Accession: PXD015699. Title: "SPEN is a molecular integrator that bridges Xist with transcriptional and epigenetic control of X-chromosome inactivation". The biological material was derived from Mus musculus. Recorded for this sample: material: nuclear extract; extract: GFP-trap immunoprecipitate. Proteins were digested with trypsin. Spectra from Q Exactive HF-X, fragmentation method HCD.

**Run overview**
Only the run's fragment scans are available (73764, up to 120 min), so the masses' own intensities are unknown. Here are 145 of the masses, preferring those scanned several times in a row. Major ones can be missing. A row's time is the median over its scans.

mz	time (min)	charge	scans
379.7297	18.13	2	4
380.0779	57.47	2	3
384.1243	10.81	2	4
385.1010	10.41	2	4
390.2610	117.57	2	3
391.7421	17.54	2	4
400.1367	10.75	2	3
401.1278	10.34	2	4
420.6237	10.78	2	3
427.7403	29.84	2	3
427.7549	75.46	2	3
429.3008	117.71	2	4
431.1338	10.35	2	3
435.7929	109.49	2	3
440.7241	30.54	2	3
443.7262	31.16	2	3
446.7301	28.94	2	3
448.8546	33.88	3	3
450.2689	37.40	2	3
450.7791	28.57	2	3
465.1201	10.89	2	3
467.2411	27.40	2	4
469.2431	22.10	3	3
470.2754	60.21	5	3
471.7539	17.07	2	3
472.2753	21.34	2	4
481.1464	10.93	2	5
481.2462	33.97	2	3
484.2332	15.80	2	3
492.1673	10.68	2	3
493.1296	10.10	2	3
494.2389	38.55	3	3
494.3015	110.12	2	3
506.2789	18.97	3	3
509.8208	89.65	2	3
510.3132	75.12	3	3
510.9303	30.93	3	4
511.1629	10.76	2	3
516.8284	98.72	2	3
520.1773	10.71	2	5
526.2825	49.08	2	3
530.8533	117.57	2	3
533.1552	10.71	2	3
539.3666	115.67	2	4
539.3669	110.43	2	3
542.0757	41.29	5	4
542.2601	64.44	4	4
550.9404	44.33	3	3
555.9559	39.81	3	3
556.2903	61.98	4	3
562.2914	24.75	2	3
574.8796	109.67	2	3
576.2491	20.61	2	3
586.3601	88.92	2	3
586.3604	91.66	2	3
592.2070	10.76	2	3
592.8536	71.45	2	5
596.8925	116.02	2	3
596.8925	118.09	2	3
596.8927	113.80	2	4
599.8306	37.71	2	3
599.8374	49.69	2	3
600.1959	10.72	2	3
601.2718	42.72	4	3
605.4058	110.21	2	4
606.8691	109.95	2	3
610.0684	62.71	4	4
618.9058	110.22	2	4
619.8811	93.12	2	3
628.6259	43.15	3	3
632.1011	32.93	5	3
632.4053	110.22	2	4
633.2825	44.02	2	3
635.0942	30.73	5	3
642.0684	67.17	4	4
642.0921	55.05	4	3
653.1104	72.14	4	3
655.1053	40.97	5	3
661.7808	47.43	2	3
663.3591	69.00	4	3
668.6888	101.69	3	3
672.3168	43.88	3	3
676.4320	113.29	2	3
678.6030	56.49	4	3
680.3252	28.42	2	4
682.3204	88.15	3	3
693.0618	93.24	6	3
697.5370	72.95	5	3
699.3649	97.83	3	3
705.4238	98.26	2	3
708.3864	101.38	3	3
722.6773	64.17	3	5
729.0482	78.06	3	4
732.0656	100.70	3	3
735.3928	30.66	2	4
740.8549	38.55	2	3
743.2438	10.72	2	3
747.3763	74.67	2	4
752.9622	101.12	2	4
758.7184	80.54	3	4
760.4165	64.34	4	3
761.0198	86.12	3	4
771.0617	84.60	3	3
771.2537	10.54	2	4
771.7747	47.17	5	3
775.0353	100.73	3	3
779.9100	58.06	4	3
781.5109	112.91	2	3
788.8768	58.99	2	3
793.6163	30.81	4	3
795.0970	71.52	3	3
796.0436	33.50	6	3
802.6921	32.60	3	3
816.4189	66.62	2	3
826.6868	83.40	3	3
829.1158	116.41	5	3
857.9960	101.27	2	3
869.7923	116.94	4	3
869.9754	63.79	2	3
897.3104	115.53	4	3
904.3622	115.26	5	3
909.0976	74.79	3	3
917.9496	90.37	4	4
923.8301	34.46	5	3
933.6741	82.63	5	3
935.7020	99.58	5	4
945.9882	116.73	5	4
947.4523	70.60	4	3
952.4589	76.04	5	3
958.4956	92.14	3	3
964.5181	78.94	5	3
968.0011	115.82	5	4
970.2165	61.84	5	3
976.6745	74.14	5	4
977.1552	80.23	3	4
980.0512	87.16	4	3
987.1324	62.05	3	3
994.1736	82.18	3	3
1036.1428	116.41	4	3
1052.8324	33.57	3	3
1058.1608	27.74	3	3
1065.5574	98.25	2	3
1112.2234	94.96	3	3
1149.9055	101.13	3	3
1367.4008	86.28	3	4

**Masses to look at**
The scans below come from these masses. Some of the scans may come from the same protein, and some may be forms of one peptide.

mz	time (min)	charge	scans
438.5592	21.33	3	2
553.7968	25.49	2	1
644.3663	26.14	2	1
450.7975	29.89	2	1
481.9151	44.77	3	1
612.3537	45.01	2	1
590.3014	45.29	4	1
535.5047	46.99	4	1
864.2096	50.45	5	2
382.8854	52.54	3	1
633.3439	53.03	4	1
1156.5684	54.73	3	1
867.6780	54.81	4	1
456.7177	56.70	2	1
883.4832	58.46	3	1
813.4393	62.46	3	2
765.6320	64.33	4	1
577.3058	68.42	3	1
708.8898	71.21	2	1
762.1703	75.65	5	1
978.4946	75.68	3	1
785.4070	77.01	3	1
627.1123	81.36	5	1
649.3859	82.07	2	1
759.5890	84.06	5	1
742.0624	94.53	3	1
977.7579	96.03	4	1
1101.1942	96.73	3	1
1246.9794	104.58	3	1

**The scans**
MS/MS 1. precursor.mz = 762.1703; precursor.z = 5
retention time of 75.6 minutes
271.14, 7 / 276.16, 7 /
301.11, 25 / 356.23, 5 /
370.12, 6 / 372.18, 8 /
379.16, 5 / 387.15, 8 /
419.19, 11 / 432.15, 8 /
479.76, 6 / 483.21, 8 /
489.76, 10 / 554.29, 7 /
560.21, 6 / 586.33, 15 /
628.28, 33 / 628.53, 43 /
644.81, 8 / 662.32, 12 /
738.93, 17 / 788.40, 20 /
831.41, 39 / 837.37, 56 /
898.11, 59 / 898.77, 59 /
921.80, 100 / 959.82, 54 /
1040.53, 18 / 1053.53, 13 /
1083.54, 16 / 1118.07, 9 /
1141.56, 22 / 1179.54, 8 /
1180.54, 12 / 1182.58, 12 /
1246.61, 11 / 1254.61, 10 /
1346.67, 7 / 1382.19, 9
Potential peptides:
1. NADMQEELIASLEEQLKLNGEQSEEHSASAPRPR: strong
Source protein: Pogo transposable element with ZNF domain (Pogz, Q8BZH4)
Assignments: {"301.11": "b3", "356.23": "KLN internal", "372.18": "EEL internal", "387.15": "QEE internal", "432.15": "b4", "489.76": "y9^2", "554.29": "y10^2", "662.32": "y12^2", "788.40": "y21^3", "831.41": "y22^3", "898.11": "y24^3", "921.80": "y25^3", "1053.53": "y19^2", "1246.61": "y22^2", "1346.67": "y24^2", "1382.19": "y25^2"}

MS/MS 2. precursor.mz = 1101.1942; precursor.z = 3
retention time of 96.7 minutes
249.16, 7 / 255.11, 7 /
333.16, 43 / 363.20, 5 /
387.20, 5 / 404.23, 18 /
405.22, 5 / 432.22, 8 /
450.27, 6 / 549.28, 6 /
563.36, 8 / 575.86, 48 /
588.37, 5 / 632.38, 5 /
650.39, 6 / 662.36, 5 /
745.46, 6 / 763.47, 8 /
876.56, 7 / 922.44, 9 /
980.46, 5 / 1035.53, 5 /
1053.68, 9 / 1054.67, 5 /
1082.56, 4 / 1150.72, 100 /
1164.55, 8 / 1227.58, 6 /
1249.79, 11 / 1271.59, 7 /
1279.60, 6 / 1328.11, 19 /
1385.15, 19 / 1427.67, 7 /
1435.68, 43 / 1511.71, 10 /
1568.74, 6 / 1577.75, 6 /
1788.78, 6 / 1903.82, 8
Potential peptides:
1. FANVPDSILLEAKDSGYSDDEIMELWSTR: strong
Source protein: Pogo transposable element with ZNF domain (Pogz, Q8BZH4)
Assignments: {"333.16": "b3", "363.20": "y3", "387.20": "y6-H2O^2", "404.23": "a4", "432.22": "b4", "549.28": "y4", "662.36": "y5", "922.44": "y7", "1035.53": "y8", "1279.60": "y10", "1435.68": "y25^2", "1568.74": "y28-H2O^2", "1577.75": "y28^2", "1788.78": "y15", "1903.82": "y16"}

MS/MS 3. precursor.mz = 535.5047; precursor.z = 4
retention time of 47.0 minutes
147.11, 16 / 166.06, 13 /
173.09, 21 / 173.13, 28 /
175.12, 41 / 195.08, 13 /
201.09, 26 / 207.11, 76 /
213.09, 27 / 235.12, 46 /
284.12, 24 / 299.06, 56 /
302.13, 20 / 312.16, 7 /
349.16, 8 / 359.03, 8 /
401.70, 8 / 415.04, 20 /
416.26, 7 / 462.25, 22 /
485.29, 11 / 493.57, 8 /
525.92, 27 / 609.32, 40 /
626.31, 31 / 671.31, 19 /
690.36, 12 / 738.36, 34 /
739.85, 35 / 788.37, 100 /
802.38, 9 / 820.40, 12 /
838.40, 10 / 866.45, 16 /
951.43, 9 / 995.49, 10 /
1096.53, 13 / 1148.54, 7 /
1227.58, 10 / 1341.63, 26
Potential peptides:
1. YAETVPHNMTEKEFWTR: very strong
Source protein: General transcription factor IIH subunit 1 (Gtf2h1, Q9DBA9)
Assignments: {"173.09": "AE-CO internal", "175.12": "y1", "201.09": "AE internal", "207.11": "a2", "235.12": "PH internal", "284.12": "AET-H2O internal", "302.13": "AET internal", "349.16": "PHN internal", "462.25": "y3", "493.57": "y11^3", "525.92": "y12^3", "609.32": "y4", "671.31": "y10^2", "738.36": "y5", "739.85": "y11^2", "788.37": "y12^2", "866.45": "y6", "995.49": "y7", "1096.53": "y8", "1227.58": "y9", "1341.63": "y10"}

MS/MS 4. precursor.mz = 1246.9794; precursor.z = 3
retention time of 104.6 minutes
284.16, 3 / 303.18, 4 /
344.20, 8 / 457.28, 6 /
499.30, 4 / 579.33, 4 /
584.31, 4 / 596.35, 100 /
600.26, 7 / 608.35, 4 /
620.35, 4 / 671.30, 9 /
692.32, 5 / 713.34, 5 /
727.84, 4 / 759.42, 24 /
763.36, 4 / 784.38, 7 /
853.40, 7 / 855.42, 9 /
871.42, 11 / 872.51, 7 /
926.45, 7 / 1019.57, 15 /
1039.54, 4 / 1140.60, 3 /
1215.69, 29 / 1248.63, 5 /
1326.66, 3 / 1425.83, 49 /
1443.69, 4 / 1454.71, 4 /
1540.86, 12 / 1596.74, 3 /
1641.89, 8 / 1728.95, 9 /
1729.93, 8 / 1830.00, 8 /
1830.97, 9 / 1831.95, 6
Potential peptides:
1. TVPVSSNDAPSGTLQEAAALTSTDPLPVFLYPPVQR: strong
Source protein: Pogo transposable element with ZNF domain (Pogz, Q8BZH4)
Assignments: {"284.16": "PVS internal", "303.18": "y2", "344.20": "PVF internal", "457.28": "LPVF internal", "499.30": "y4", "579.33": "y5-NH3", "584.31": "PSGTLQ internal", "596.35": "y5", "600.26": "PVSSND internal", "608.35": "y10^2", "620.35": "PVFLY internal", "759.42": "y6", "853.40": "b9-H2O", "871.42": "b9", "872.51": "y7", "1019.57": "y8", "1215.69": "y10", "1326.66": "b14", "1425.83": "y12", "1454.71": "b15", "1540.86": "y13", "1641.89": "y14", "1728.95": "y15", "1830.00": "y16"}

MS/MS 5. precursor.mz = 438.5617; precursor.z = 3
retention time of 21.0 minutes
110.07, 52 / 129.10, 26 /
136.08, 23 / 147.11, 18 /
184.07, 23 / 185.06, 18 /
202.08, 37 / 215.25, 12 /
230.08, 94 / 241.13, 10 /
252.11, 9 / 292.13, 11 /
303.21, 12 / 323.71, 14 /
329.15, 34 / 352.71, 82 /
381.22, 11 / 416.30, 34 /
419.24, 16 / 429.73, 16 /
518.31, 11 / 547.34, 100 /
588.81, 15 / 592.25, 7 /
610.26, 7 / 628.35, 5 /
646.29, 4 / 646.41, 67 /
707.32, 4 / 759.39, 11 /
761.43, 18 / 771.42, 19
Potential peptides:
1. HNDKDYRLPR: strong
Source protein: WW domain-containing adapter protein with coiled-coil (Wac, Q924H7)
Assignments: {"110.07": "imm H", "136.08": "imm Y", "184.07": "b3^2", "252.11": "b2", "352.71": "y5^2", "588.81": "y9^2", "592.25": "b5-H2O", "610.26": "b5"}
Further peaks fit a co-eluting peptide: NDVMIRK [z=2] - y1 147.11, b2 230.08, y2 303.21, b3 329.15, y3 416.30, y4 547.34, y5 646.41, y6 761.43

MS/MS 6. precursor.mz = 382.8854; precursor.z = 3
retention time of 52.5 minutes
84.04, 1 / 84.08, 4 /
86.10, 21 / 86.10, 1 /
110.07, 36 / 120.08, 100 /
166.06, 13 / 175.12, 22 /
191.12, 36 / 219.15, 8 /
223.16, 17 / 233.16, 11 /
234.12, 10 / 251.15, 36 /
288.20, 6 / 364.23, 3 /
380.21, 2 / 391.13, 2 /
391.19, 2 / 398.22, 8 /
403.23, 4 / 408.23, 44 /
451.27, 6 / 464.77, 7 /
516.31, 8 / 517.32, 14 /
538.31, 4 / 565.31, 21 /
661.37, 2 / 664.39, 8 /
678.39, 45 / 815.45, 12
Potential peptides:
1. AFLHLNYLR: very strong
Source protein: Zinc finger protein 936 (Zfp936, Q3ULA8)
Assignments: {"86.10": "imm L/I", "110.07": "imm H", "120.08": "imm F", "175.12": "y1", "191.12": "a2", "223.16": "LH-CO internal", "251.15": "LH internal", "288.20": "y2", "364.23": "LHL internal", "398.22": "FLH internal", "408.23": "y6^2", "451.27": "y3", "464.77": "y7^2", "538.31": "y8^2", "565.31": "y4", "678.39": "y5", "815.45": "y6"}

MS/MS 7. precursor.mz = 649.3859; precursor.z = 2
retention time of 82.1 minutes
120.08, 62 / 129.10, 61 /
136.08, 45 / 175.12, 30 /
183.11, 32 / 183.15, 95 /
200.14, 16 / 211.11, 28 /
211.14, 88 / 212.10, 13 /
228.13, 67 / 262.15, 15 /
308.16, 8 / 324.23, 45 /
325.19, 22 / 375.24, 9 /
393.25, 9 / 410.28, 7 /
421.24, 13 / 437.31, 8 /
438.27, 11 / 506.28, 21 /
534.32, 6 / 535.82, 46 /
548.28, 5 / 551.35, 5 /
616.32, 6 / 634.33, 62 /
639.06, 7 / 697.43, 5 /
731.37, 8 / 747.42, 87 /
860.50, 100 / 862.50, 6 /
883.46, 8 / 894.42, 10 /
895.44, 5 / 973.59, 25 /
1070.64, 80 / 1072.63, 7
Potential peptides:
1. LNPLLIQMLSR: very strong
Source protein: DNA polymerase subunit gamma-1 (Polg, P54099)
Assignments: {"175.12": "y1", "183.15": "PL-CO internal", "200.14": "a2", "211.11": "b2-NH3", "211.14": "PL internal", "212.10": "NP internal", "228.13": "b2", "262.15": "y2", "308.16": "b3-NH3", "324.23": "PLL internal", "325.19": "b3", "410.28": "a4", "421.24": "b4-NH3", "437.31": "PLLI internal", "438.27": "b4", "506.28": "y4", "534.32": "b5-NH3", "535.82": "y9^2", "551.35": "b5", "616.32": "y5-H2O", "634.33": "y5", "747.42": "y6", "860.50": "y7", "973.59": "y8", "1070.64": "y9"}

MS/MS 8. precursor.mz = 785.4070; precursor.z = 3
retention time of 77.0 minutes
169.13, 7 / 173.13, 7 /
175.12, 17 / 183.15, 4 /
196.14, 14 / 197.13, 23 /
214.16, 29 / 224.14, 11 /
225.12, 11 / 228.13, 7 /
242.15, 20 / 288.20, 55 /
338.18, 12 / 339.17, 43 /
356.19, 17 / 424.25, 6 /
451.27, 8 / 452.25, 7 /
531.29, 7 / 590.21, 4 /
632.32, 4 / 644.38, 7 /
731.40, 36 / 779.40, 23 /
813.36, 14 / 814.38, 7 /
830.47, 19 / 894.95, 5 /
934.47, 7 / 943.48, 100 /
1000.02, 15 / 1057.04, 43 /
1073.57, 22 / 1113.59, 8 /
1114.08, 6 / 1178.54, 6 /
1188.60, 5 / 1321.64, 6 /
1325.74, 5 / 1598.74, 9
Potential peptides:
1. QLNLPVDRTEDGWVSLQDLR: very strong
Source protein: DNA polymerase subunit gamma-1 (Polg, P54099)
Assignments: {"169.13": "PV-CO internal", "175.12": "y1", "197.13": "PV internal", "214.16": "a2", "224.14": "b2-H2O", "225.12": "b2-NH3", "228.13": "LN internal", "242.15": "b2", "288.20": "y2", "338.18": "b3-H2O", "339.17": "b3-NH3", "356.19": "b3", "424.25": "NLPV internal", "451.27": "b4-H2O", "452.25": "b4-NH3", "531.29": "y4", "632.32": "b11-H2O^2", "644.38": "y5", "731.40": "y6", "779.40": "precursor-H2O^3", "830.47": "y7", "894.95": "y15^2", "934.47": "y16-H2O^2", "943.48": "y16^2", "1000.02": "y17^2", "1057.04": "y18^2", "1073.57": "y9", "1188.60": "y10", "1321.64": "b12-NH3"}

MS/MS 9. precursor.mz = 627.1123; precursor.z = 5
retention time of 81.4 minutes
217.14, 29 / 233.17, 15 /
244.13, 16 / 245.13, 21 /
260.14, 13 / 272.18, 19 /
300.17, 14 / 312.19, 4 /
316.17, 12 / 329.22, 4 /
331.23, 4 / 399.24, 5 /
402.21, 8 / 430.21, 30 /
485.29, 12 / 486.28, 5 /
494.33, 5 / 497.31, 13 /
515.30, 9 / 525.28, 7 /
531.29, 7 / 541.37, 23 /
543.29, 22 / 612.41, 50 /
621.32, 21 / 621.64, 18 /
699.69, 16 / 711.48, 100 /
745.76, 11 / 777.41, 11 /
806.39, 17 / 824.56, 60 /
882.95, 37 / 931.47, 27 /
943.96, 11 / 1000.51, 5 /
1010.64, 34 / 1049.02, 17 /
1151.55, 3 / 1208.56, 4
Potential peptides:
1. LMALTWDGFPLHYSDSHGWGYLVPGRR: strong
Source protein: DNA polymerase subunit gamma-1 (Polg, P54099)
Assignments: {"217.14": "a2", "245.13": "b2", "316.17": "b3", "485.29": "y4", "699.69": "y18^3", "943.96": "y16^2", "1000.51": "y17^2", "1049.02": "y18^2"}

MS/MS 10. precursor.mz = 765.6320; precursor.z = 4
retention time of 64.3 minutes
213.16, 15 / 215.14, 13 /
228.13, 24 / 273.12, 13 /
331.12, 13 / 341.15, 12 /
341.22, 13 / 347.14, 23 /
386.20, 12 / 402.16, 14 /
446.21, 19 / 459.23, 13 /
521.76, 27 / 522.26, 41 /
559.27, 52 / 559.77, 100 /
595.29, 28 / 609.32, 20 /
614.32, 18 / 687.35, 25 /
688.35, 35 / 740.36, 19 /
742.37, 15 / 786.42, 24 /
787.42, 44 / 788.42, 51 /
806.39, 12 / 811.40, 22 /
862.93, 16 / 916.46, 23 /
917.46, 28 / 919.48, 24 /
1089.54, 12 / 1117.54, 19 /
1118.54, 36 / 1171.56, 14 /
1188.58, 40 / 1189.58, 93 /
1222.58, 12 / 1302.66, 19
Potential peptides:
1. TLASQDDKPLNYGHALLPGEGAAMAEYVK: strong
Source protein: NF-kappa-B-activating protein (Nkap, Q9D0F4)
Assignments: {"215.14": "b2", "609.32": "y5", "740.36": "y6", "806.39": "b15^2", "811.40": "y7", "862.93": "b16^2", "919.48": "b17^2", "1089.54": "b21^2", "1222.58": "y12"}

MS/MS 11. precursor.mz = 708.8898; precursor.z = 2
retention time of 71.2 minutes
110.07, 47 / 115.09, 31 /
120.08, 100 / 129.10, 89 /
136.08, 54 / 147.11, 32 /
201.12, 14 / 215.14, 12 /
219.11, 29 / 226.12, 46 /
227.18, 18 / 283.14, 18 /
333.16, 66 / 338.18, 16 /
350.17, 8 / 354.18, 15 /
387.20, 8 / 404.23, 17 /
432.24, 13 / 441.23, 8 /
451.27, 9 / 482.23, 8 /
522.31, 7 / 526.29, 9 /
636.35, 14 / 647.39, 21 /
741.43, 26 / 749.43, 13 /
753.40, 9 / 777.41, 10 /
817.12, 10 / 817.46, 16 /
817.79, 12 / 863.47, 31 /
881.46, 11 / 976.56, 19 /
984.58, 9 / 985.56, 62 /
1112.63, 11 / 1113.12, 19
Potential peptides:
1. FANVPDSILLEAK: strong
Source protein: Pogo transposable element with ZNF domain (Pogz, Q8BZH4)
Assignments: {"120.08": "imm F", "129.10": "y1-H2O", "147.11": "y1", "201.12": "y2-NH3", "219.11": "b2", "333.16": "b3", "526.29": "PDSIL internal", "985.56": "y9"}

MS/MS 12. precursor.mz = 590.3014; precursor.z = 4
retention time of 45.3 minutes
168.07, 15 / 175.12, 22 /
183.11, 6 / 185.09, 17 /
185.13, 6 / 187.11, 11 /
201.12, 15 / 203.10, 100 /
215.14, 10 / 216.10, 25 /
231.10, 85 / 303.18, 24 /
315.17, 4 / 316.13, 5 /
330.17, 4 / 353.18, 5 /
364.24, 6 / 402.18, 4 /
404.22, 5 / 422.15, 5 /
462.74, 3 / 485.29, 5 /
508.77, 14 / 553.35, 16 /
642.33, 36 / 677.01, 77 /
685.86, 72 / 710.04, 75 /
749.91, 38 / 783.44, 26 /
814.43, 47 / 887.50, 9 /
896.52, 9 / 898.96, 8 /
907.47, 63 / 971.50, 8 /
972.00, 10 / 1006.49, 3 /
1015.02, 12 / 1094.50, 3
Potential peptides:
1. TEVSQWEKPKEWLEREQR: very strong
Source protein: WW domain-containing adapter protein with coiled-coil (Wac, Q924H7)
Assignments: {"175.12": "y1", "187.11": "VS internal", "203.10": "a2", "216.10": "SQ internal", "231.10": "b2", "303.18": "y2", "315.17": "VSQ internal", "316.13": "WE internal", "330.17": "b3", "402.18": "SQW internal", "508.77": "y7^2", "677.01": "y15^3", "685.86": "y10^2", "710.04": "y16^3", "749.91": "y11^2", "814.43": "y12^2", "898.96": "y13-NH3^2", "907.47": "y13^2", "971.50": "y14^2", "972.00": "y14^2 isotope", "1006.49": "y15-NH3^2", "1015.02": "y15^2"}

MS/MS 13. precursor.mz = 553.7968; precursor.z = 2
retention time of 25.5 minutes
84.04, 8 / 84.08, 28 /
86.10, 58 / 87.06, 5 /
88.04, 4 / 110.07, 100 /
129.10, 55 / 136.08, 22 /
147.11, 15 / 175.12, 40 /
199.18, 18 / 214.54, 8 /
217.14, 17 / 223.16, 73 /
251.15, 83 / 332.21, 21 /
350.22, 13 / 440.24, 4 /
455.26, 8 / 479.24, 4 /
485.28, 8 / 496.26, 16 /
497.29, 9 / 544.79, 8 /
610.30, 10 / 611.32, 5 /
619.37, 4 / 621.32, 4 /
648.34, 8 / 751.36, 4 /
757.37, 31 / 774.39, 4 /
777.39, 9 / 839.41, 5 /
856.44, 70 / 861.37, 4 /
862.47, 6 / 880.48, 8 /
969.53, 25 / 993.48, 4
Potential peptides:
1. HLVFNPSHR: very strong
Source protein: Pogo transposable element with ZNF domain (Pogz, Q8BZH4)
Assignments: {"86.10": "imm L/I", "87.06": "imm N", "110.07": "imm H", "175.12": "y1", "223.16": "a2", "251.15": "b2", "332.21": "b3-H2O", "350.22": "b3", "479.24": "y4-NH3", "496.26": "y4", "497.29": "b4", "544.79": "precursor-H2O^2", "610.30": "y5", "757.37": "y6", "839.41": "y7-NH3", "856.44": "y7", "969.53": "y8"}

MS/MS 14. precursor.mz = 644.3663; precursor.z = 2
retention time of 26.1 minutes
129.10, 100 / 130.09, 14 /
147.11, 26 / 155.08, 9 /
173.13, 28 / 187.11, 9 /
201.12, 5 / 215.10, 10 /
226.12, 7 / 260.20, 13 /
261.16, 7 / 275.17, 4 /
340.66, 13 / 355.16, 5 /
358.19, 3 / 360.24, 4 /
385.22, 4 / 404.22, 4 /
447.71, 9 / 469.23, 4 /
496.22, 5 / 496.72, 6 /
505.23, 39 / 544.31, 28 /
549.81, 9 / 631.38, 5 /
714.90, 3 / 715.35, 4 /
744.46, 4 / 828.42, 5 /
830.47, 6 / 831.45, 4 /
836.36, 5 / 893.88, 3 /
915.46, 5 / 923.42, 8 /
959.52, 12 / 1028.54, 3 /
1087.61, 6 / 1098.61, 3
Potential peptides:
1. SIKENSNAAIIK: very strong
Source protein: General transcription factor IIH subunit 1 (Gtf2h1, Q9DBA9)
Assignments: {"129.10": "y1-H2O", "130.09": "y1-NH3", "147.11": "y1", "173.13": "a2", "201.12": "b2", "260.20": "y2", "544.31": "y10^2", "830.47": "y8", "915.46": "b9", "959.52": "y9", "1028.54": "b10", "1087.61": "y10"}

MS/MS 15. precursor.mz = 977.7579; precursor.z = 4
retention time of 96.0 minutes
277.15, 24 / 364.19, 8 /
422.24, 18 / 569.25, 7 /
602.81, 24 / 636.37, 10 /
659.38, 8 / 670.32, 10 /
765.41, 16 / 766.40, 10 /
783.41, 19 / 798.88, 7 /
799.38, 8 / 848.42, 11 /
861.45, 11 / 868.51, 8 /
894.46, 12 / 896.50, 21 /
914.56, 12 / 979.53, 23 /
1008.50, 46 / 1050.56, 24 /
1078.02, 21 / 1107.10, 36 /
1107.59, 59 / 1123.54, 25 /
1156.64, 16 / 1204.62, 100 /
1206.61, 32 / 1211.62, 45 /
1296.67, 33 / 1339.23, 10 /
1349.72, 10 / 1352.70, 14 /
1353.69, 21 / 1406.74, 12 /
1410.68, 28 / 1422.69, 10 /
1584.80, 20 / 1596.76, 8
Potential peptides:
1. YLSFEAEEKLAEWVLIQREQQLPVNEETLFQK: strong
Source protein: Pogo transposable element with ZNF domain (Pogz, Q8BZH4)
Assignments: {"277.15": "b2", "364.19": "b3", "422.24": "y3", "569.25": "PVNEE internal", "602.81": "y10^2", "636.37": "y5", "765.41": "y6", "798.88": "b13^2", "799.38": "b13^2 isotope", "848.42": "b14^2", "894.46": "y7", "1008.50": "y8", "1050.56": "y17^2", "1107.10": "y18^2", "1107.59": "y18^2 isotope", "1156.64": "y19^2", "1204.62": "y10", "1349.72": "y22^2", "1352.70": "b22^2", "1410.68": "b12", "1596.76": "b13"}

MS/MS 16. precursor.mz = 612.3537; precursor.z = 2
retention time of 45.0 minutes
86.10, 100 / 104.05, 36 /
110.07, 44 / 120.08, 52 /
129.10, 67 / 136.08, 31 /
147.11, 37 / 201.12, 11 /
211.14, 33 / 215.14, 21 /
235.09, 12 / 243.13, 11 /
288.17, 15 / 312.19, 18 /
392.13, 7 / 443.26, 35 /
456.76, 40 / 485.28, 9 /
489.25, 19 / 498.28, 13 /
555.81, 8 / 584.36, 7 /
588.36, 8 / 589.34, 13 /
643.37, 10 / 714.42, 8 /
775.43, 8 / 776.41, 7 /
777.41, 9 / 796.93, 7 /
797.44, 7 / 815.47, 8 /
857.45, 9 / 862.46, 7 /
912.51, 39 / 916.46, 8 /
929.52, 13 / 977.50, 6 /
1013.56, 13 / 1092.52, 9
Potential peptides:
1. LPTPTASLPAQK: very strong
Source protein: WW domain-containing adapter protein with coiled-coil (Wac, Q924H7)
Assignments: {"86.10": "imm L/I", "129.10": "y1-H2O", "147.11": "y1", "201.12": "SL internal", "211.14": "b2", "312.19": "b3", "443.26": "y4", "456.76": "y9^2", "498.28": "y10-H2O^2", "555.81": "y11^2", "643.37": "y6", "714.42": "y7", "797.44": "y8-H2O", "912.51": "y9", "1013.56": "y10"}

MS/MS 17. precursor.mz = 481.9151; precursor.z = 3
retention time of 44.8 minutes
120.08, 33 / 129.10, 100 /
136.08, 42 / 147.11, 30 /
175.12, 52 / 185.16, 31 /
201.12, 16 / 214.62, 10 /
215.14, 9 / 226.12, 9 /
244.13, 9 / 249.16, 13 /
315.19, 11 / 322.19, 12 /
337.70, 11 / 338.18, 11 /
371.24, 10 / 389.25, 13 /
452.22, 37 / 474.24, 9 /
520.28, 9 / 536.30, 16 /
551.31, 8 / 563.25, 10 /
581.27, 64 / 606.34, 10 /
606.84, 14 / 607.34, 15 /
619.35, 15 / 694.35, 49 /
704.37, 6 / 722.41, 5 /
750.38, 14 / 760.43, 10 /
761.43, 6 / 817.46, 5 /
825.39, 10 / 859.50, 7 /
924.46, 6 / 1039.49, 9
Potential peptides:
1. LYKDVMLENYR: very strong
Source protein: Zinc finger protein 936 (Zfp936, Q3ULA8)
Assignments: {"136.08": "imm Y", "175.12": "y1", "244.13": "KD internal", "249.16": "a2", "338.18": "y2", "452.22": "y3", "474.24": "KDVM internal", "520.28": "b4", "563.25": "y4-H2O", "581.27": "y4", "619.35": "b5", "694.35": "y5", "750.38": "b6", "825.39": "y6", "924.46": "y7", "1039.49": "y8"}

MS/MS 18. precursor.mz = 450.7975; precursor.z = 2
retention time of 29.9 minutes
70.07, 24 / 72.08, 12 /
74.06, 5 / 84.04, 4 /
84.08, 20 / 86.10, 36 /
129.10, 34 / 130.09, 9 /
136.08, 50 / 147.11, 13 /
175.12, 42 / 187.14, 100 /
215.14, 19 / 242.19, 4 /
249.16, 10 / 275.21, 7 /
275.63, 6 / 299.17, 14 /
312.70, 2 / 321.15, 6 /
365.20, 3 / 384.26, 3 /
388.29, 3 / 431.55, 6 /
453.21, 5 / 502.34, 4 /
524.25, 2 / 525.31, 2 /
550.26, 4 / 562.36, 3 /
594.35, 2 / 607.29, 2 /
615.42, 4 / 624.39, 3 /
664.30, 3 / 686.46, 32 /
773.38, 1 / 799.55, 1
Potential peptides:
1. TIALNLKK: very strong
Source protein: General transcription factor IIH subunit 1 (Gtf2h1, Q9DBA9)
Assignments: {"74.06": "a1", "84.08": "imm K-NH3", "86.10": "imm L/I", "129.10": "y1-H2O", "130.09": "y1-NH3", "147.11": "y1", "187.14": "a2", "215.14": "b2", "242.19": "LK internal", "275.21": "y2", "299.17": "ALN internal", "388.29": "y3", "502.34": "y4", "615.42": "y5", "686.46": "y6", "799.55": "y7"}
Further peaks fit a co-eluting peptide: QHYPYGGPYDR [z=3] - y1 175.12, y3 453.21, y4 550.26, y5 607.29, y6 664.30

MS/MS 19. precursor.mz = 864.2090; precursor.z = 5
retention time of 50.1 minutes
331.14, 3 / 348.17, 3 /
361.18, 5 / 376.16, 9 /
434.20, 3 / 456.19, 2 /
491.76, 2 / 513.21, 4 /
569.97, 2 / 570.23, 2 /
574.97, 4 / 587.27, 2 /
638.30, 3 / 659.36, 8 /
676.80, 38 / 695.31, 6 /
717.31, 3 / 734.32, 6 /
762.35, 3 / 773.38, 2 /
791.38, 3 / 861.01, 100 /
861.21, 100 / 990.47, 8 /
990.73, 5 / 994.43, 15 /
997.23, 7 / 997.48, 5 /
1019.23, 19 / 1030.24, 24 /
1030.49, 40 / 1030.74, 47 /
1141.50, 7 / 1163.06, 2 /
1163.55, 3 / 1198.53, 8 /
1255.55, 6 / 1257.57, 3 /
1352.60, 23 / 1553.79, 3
Potential peptides: unidentified

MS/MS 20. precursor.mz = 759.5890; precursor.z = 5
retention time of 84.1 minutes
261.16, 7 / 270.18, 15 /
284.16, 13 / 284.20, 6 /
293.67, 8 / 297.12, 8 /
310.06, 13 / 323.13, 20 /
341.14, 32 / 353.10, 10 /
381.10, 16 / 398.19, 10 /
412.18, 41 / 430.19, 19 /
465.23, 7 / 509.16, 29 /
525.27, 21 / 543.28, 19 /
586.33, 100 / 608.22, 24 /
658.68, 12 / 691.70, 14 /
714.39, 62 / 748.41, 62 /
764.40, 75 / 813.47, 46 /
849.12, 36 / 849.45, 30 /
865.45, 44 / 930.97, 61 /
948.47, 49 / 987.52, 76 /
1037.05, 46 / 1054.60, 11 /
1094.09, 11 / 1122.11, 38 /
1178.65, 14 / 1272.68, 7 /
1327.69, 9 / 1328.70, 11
Potential peptides: no reliable match

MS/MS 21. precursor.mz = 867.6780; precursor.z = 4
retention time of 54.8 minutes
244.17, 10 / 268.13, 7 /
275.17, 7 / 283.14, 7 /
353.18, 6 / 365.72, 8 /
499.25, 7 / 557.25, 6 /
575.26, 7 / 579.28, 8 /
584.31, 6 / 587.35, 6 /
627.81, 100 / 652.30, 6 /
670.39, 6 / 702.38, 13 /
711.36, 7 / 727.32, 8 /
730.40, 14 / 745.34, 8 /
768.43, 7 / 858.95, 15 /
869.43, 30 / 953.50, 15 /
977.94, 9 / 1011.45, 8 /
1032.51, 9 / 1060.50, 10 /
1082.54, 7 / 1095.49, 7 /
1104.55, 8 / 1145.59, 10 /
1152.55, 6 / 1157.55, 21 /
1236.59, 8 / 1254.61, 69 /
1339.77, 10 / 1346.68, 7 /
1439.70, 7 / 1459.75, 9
Potential peptides:
1. STPSTSTTPTATQPTSLGQLAGQPPGQSNQTSNPK: weak
Source protein: Pogo transposable element with ZNF domain (Pogz, Q8BZH4), if the peptide is right
Assignments: {"244.17": "y2", "268.13": "b3-H2O", "283.14": "GQP internal", "499.25": "PTATQ internal", "575.26": "PSTSTT internal", "579.28": "y11^2", "584.31": "PTSLGQ internal", "627.81": "y12^2", "745.34": "b8-H2O", "1060.50": "y10", "1157.55": "y11", "1236.59": "y12-H2O", "1254.61": "y12", "1439.70": "y14"}

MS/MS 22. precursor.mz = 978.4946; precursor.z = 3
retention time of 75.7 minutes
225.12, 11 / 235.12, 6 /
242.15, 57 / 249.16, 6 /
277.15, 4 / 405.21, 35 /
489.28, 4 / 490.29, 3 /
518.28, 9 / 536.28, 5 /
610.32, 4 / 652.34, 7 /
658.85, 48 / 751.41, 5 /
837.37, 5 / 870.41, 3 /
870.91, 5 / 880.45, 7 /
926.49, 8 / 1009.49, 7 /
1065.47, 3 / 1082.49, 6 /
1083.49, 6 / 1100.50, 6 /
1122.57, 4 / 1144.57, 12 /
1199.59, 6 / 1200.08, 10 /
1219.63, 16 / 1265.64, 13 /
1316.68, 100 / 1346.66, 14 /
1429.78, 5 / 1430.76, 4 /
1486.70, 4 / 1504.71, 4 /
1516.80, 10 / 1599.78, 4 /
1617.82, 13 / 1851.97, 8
Potential peptides:
1. LQYLQGDYTPHTSIPPLEEVYSVQR: very strong
Source protein: Unconventional myosin-X (Myo10, F8VQB6)
Assignments: {"225.12": "b2-NH3", "235.12": "PH internal", "242.15": "b2", "249.16": "YL-CO internal", "277.15": "YL internal", "405.21": "b3", "489.28": "y4", "536.28": "PHTSI internal", "610.32": "y10^2", "652.34": "y5", "658.85": "y11^2", "751.41": "y6", "880.45": "y7", "926.49": "y16^2", "1009.49": "y8", "1122.57": "y9", "1144.57": "y20^2", "1199.59": "y21-H2O^2", "1200.08": "y21-NH3^2", "1219.63": "y10", "1316.68": "y11", "1346.66": "y23^2", "1429.78": "y12", "1486.70": "b13-H2O", "1504.71": "b13", "1516.80": "y13", "1599.78": "b14-H2O", "1851.97": "y16"}

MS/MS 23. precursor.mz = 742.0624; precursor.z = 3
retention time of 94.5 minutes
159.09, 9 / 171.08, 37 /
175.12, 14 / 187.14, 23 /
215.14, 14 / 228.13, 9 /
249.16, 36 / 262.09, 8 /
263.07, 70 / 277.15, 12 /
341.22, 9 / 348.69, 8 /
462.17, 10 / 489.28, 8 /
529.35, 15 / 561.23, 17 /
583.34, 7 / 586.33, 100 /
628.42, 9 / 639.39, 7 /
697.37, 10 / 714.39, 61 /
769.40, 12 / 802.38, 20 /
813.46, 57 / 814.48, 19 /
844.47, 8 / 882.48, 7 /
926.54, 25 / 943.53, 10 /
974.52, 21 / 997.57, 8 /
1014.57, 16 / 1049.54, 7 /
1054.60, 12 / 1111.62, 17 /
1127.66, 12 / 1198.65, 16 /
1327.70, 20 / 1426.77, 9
Potential peptides:
1. YLSFEAEEKLAEWVLIQR: strong
Source protein: Pogo transposable element with ZNF domain (Pogz, Q8BZH4)
Assignments: {"159.09": "imm W", "175.12": "y1", "249.16": "a2", "277.15": "b2", "529.35": "y4", "628.42": "y5", "943.53": "y7", "974.52": "y16^2", "1014.57": "y8", "1127.66": "y9"}

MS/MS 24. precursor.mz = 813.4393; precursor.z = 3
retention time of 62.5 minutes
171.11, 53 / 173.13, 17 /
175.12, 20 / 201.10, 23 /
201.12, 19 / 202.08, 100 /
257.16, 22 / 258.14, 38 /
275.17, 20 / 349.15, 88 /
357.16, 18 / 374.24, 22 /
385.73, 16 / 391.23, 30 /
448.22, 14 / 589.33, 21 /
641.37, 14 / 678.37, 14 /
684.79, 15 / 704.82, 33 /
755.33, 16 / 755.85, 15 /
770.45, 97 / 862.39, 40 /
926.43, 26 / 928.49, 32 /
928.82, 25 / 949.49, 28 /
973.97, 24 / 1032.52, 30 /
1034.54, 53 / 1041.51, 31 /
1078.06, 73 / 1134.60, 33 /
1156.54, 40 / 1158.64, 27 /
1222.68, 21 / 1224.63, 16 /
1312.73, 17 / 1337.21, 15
Potential peptides:
1. VALSGLDVYAHNVETVPELQRK: strong
Source protein: Lipoyl synthase, mitochondrial (Lias, Q99M04)
Assignments: {"171.11": "b2", "258.14": "LSG internal", "385.73": "y6^2", "770.45": "y6", "949.49": "y16^2", "1034.54": "y18^2", "1078.06": "y19^2", "1134.60": "y20^2", "1312.73": "y11"}

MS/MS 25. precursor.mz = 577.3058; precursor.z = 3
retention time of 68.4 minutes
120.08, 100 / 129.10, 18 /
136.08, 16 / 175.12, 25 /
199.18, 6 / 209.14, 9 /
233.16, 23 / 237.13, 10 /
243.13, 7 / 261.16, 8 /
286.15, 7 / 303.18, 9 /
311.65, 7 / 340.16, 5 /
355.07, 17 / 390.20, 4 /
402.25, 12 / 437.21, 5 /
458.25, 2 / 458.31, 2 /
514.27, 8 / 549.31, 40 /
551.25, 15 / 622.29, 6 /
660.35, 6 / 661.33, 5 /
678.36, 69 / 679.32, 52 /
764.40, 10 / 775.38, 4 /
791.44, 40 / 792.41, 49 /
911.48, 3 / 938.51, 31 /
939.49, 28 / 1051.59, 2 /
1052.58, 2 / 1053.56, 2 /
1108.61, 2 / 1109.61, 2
Potential peptides:
1. HVAENAGLFIEFVQR: very strong
Source protein: Pogo transposable element with ZNF domain (Pogz, Q8BZH4)
Assignments: {"120.08": "imm F", "175.12": "y1", "209.14": "a2", "233.16": "LF-CO internal", "237.13": "b2", "243.13": "IE internal", "261.16": "LF internal", "286.15": "y2-NH3", "303.18": "y2", "311.65": "b6^2", "340.16": "b7^2", "390.20": "FIE internal", "402.25": "y3", "437.21": "b4", "549.31": "y4", "551.25": "b5", "622.29": "b6", "660.35": "y5-H2O", "661.33": "y5-NH3", "678.36": "y5", "679.32": "b7", "764.40": "a8", "775.38": "b8-NH3", "791.44": "y6", "792.41": "b8", "938.51": "y7", "1051.59": "y8", "1108.61": "y9", "1109.61": "y9 isotope"}

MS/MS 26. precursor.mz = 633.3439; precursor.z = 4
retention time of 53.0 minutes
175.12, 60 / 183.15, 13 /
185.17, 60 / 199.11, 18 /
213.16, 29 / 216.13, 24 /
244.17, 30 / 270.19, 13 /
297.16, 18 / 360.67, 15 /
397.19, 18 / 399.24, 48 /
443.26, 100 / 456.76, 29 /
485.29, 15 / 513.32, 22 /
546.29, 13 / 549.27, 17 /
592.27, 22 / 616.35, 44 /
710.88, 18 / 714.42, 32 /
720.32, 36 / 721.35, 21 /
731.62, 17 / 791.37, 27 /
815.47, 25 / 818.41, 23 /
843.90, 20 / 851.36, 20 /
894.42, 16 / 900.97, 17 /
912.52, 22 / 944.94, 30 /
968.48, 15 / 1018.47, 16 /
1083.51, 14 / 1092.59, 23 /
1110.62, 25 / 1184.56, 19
Against scan 16, the neutral mass is about 1306.65 Da heavier. Recurring here: that scan's y4, y7, y9 and y9^2.
Potential peptides:
1. KSFDANGASTLSKLPTPTASLPAQK: strong
Source protein: WW domain-containing adapter protein with coiled-coil (Wac, Q924H7)
Assignments: {"199.11": "b2-NH3", "216.13": "b2", "297.16": "PAQ internal", "360.67": "b7^2", "399.24": "y8-H2O^2", "443.26": "y4", "456.76": "y9^2", "549.27": "b5", "710.88": "b14^2", "714.42": "y7", "720.32": "b7", "791.37": "b8", "815.47": "y8", "912.52": "y9", "1092.59": "y11-H2O", "1110.62": "y11"}

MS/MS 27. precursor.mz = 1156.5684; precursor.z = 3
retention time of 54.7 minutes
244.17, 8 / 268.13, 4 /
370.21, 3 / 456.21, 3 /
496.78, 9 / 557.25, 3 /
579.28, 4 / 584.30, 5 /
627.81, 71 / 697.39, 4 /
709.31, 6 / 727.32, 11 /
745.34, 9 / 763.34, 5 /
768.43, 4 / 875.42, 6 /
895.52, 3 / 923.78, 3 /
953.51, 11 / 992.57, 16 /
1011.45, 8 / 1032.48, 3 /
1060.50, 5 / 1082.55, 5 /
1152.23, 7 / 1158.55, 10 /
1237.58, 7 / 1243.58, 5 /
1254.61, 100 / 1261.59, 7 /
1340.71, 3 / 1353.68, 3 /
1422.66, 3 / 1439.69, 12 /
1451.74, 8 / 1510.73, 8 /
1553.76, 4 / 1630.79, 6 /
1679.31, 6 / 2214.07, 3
Potential peptides:
1. STPSTSTTPTATQPTSLGQLAGQPPGQSNQTSNPK: strong
Source protein: Pogo transposable element with ZNF domain (Pogz, Q8BZH4)
Assignments: {"244.17": "y2", "268.13": "b3-H2O", "370.21": "GQLA internal", "456.21": "b5-H2O", "579.28": "y11^2", "584.30": "PTSLGQ internal", "627.81": "y12^2", "745.34": "b8-H2O", "763.34": "b8", "875.42": "y8", "1032.48": "b11", "1060.50": "y10", "1237.58": "y12-NH3", "1243.58": "b13-H2O", "1254.61": "y12", "1261.59": "b13", "1422.66": "y14-NH3", "1439.69": "y14", "1510.73": "y15", "2214.07": "b23"}

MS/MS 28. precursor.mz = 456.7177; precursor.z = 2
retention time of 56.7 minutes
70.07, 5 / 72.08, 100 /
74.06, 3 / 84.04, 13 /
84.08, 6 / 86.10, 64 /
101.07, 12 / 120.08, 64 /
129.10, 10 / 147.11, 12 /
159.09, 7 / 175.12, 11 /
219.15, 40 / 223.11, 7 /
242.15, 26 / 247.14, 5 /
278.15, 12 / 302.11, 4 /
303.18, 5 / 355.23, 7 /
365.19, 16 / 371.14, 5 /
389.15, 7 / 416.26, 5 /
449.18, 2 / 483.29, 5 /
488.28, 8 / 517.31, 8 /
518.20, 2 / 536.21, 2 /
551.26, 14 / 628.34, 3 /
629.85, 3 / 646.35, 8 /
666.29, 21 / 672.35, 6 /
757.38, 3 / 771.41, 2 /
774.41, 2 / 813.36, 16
Potential peptides:
1. VFDWSMK: very strong
Source protein: Pogo transposable element with ZNF domain (Pogz, Q8BZH4)
Assignments: {"72.08": "imm V", "84.08": "imm K-NH3", "120.08": "imm F", "129.10": "y1-H2O", "147.11": "y1", "159.09": "imm W", "219.15": "a2", "247.14": "b2", "278.15": "y2", "302.11": "DW internal", "365.19": "y3", "371.14": "DWS-H2O internal", "389.15": "DWS internal", "449.18": "FDW internal", "536.21": "FDWS internal", "551.26": "y4", "666.29": "y5", "813.36": "y6"}
Further peaks fit a co-eluting peptide: IQLQIQETLQR [z=3] - y1 175.12, b2 242.15, y2 303.18, b3 355.23, y3 416.26, b4 483.29, y4 517.31, y5 646.35, y6 774.41

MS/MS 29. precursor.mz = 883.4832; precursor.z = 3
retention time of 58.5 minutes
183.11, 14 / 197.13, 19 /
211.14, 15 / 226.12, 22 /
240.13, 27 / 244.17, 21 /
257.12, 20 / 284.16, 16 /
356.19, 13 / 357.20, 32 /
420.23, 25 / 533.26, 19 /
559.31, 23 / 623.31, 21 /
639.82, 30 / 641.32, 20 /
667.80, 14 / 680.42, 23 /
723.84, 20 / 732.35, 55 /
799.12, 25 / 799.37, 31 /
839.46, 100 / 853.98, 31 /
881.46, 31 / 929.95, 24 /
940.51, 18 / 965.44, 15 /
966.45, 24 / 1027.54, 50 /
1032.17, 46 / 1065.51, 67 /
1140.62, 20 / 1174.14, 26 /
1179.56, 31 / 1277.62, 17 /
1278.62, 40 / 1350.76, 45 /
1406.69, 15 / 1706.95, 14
Potential peptides:
1. ISTPQTNTVPMKPLISTPPVSSQPK: strong
Source protein: WW domain-containing adapter protein with coiled-coil (Wac, Q924H7)
Assignments: {"183.11": "b2-H2O", "244.17": "y2", "284.16": "b3-H2O", "357.20": "PMK internal", "420.23": "y8^2", "641.32": "b12-NH3^2", "680.42": "PMKPLI internal", "839.46": "y8", "853.98": "y16^2", "940.51": "y9", "1027.54": "y10", "1140.62": "y11", "1174.14": "y22^2", "1350.76": "y13", "1706.95": "y16"}

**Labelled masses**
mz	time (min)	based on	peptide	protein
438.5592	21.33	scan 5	HNDKDYRLPR	Wac
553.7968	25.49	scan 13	HLVFNPSHR	Pogz
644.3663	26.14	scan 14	SIKENSNAAIIK	Gtf2h1
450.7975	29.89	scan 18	TIALNLKK	Gtf2h1
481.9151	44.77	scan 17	LYKDVMLENYR	Zfp936
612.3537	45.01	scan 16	LPTPTASLPAQK	Wac
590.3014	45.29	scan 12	TEVSQWEKPKEWLEREQR	Wac
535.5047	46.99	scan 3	YAETVPHNMTEKEFWTR	Gtf2h1
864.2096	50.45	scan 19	unknown	-
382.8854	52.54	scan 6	AFLHLNYLR	Zfp936
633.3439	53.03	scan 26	KSFDANGASTLSKLPTPTASLPAQK	Wac
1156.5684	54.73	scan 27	STPSTSTTPTATQPTSLGQLAGQPPGQSNQTSNPK	Pogz
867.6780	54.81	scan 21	STPSTSTTPTATQPTSLGQLAGQPPGQSNQTSNPK (uncertain)	Pogz, if the peptide is right
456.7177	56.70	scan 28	VFDWSMK	Pogz
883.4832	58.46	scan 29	ISTPQTNTVPMKPLISTPPVSSQPK	Wac
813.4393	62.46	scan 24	VALSGLDVYAHNVETVPELQRK	Lias
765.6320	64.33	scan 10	TLASQDDKPLNYGHALLPGEGAAMAEYVK	Nkap
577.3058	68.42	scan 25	HVAENAGLFIEFVQR	Pogz
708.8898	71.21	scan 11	FANVPDSILLEAK	Pogz
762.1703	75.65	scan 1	NADMQEELIASLEEQLKLNGEQSEEHSASAPRPR	Pogz
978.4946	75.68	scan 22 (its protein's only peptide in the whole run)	LQYLQGDYTPHTSIPPLEEVYSVQR	Myo10 (rests on one peptide)
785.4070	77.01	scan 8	QLNLPVDRTEDGWVSLQDLR	Polg
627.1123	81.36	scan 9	LMALTWDGFPLHYSDSHGWGYLVPGRR	Polg
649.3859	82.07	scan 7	LNPLLIQMLSR	Polg
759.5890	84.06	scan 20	unknown	-
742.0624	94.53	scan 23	YLSFEAEEKLAEWVLIQR	Pogz
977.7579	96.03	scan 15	YLSFEAEEKLAEWVLIQREQQLPVNEETLFQK	Pogz
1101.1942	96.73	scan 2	FANVPDSILLEAKDSGYSDDEIMELWSTR	Pogz
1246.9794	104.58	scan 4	TVPVSSNDAPSGTLQEAAALTSTDPLPVFLYPPVQR	Pogz

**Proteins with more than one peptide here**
- Scans 1, 2, 4, 11, 13, 15, 23, 25, 27 and 28: 10 peptides of Pogo transposable element with ZNF domain (Pogz, Q8BZH4). These scans cover residues 251-285, 696-731, 829-837, 861-867, 1018-1049, 1092-1106, 1179-1207 and 1338-1371 of its 1409 residues. Scan 21 may belong here too.
- Scans 3, 14 and 18: 3 peptides of General transcription factor IIH subunit 1 (Gtf2h1, Q9DBA9). These scans cover residues 206-222, 293-304 and 370-377 of its 547 residues.
- Scans 5, 12, 16, 26 and 29: 5 peptides of WW domain-containing adapter protein with coiled-coil (Wac, Q924H7). These scans cover residues 152-169, 227-236, 278-302 and 455-479 of its 646 residues.
- Scans 6 and 17: 2 peptides of Zinc finger protein 936 (Zfp936, Q3ULA8). These scans cover residues 28-38 and 185-193 of its 456 residues.
- Scans 7, 8 and 9: 3 peptides of DNA polymerase subunit gamma-1 (Polg, P54099). These scans cover residues 54-64, 584-610 and 986-1005 of its 1218 residues.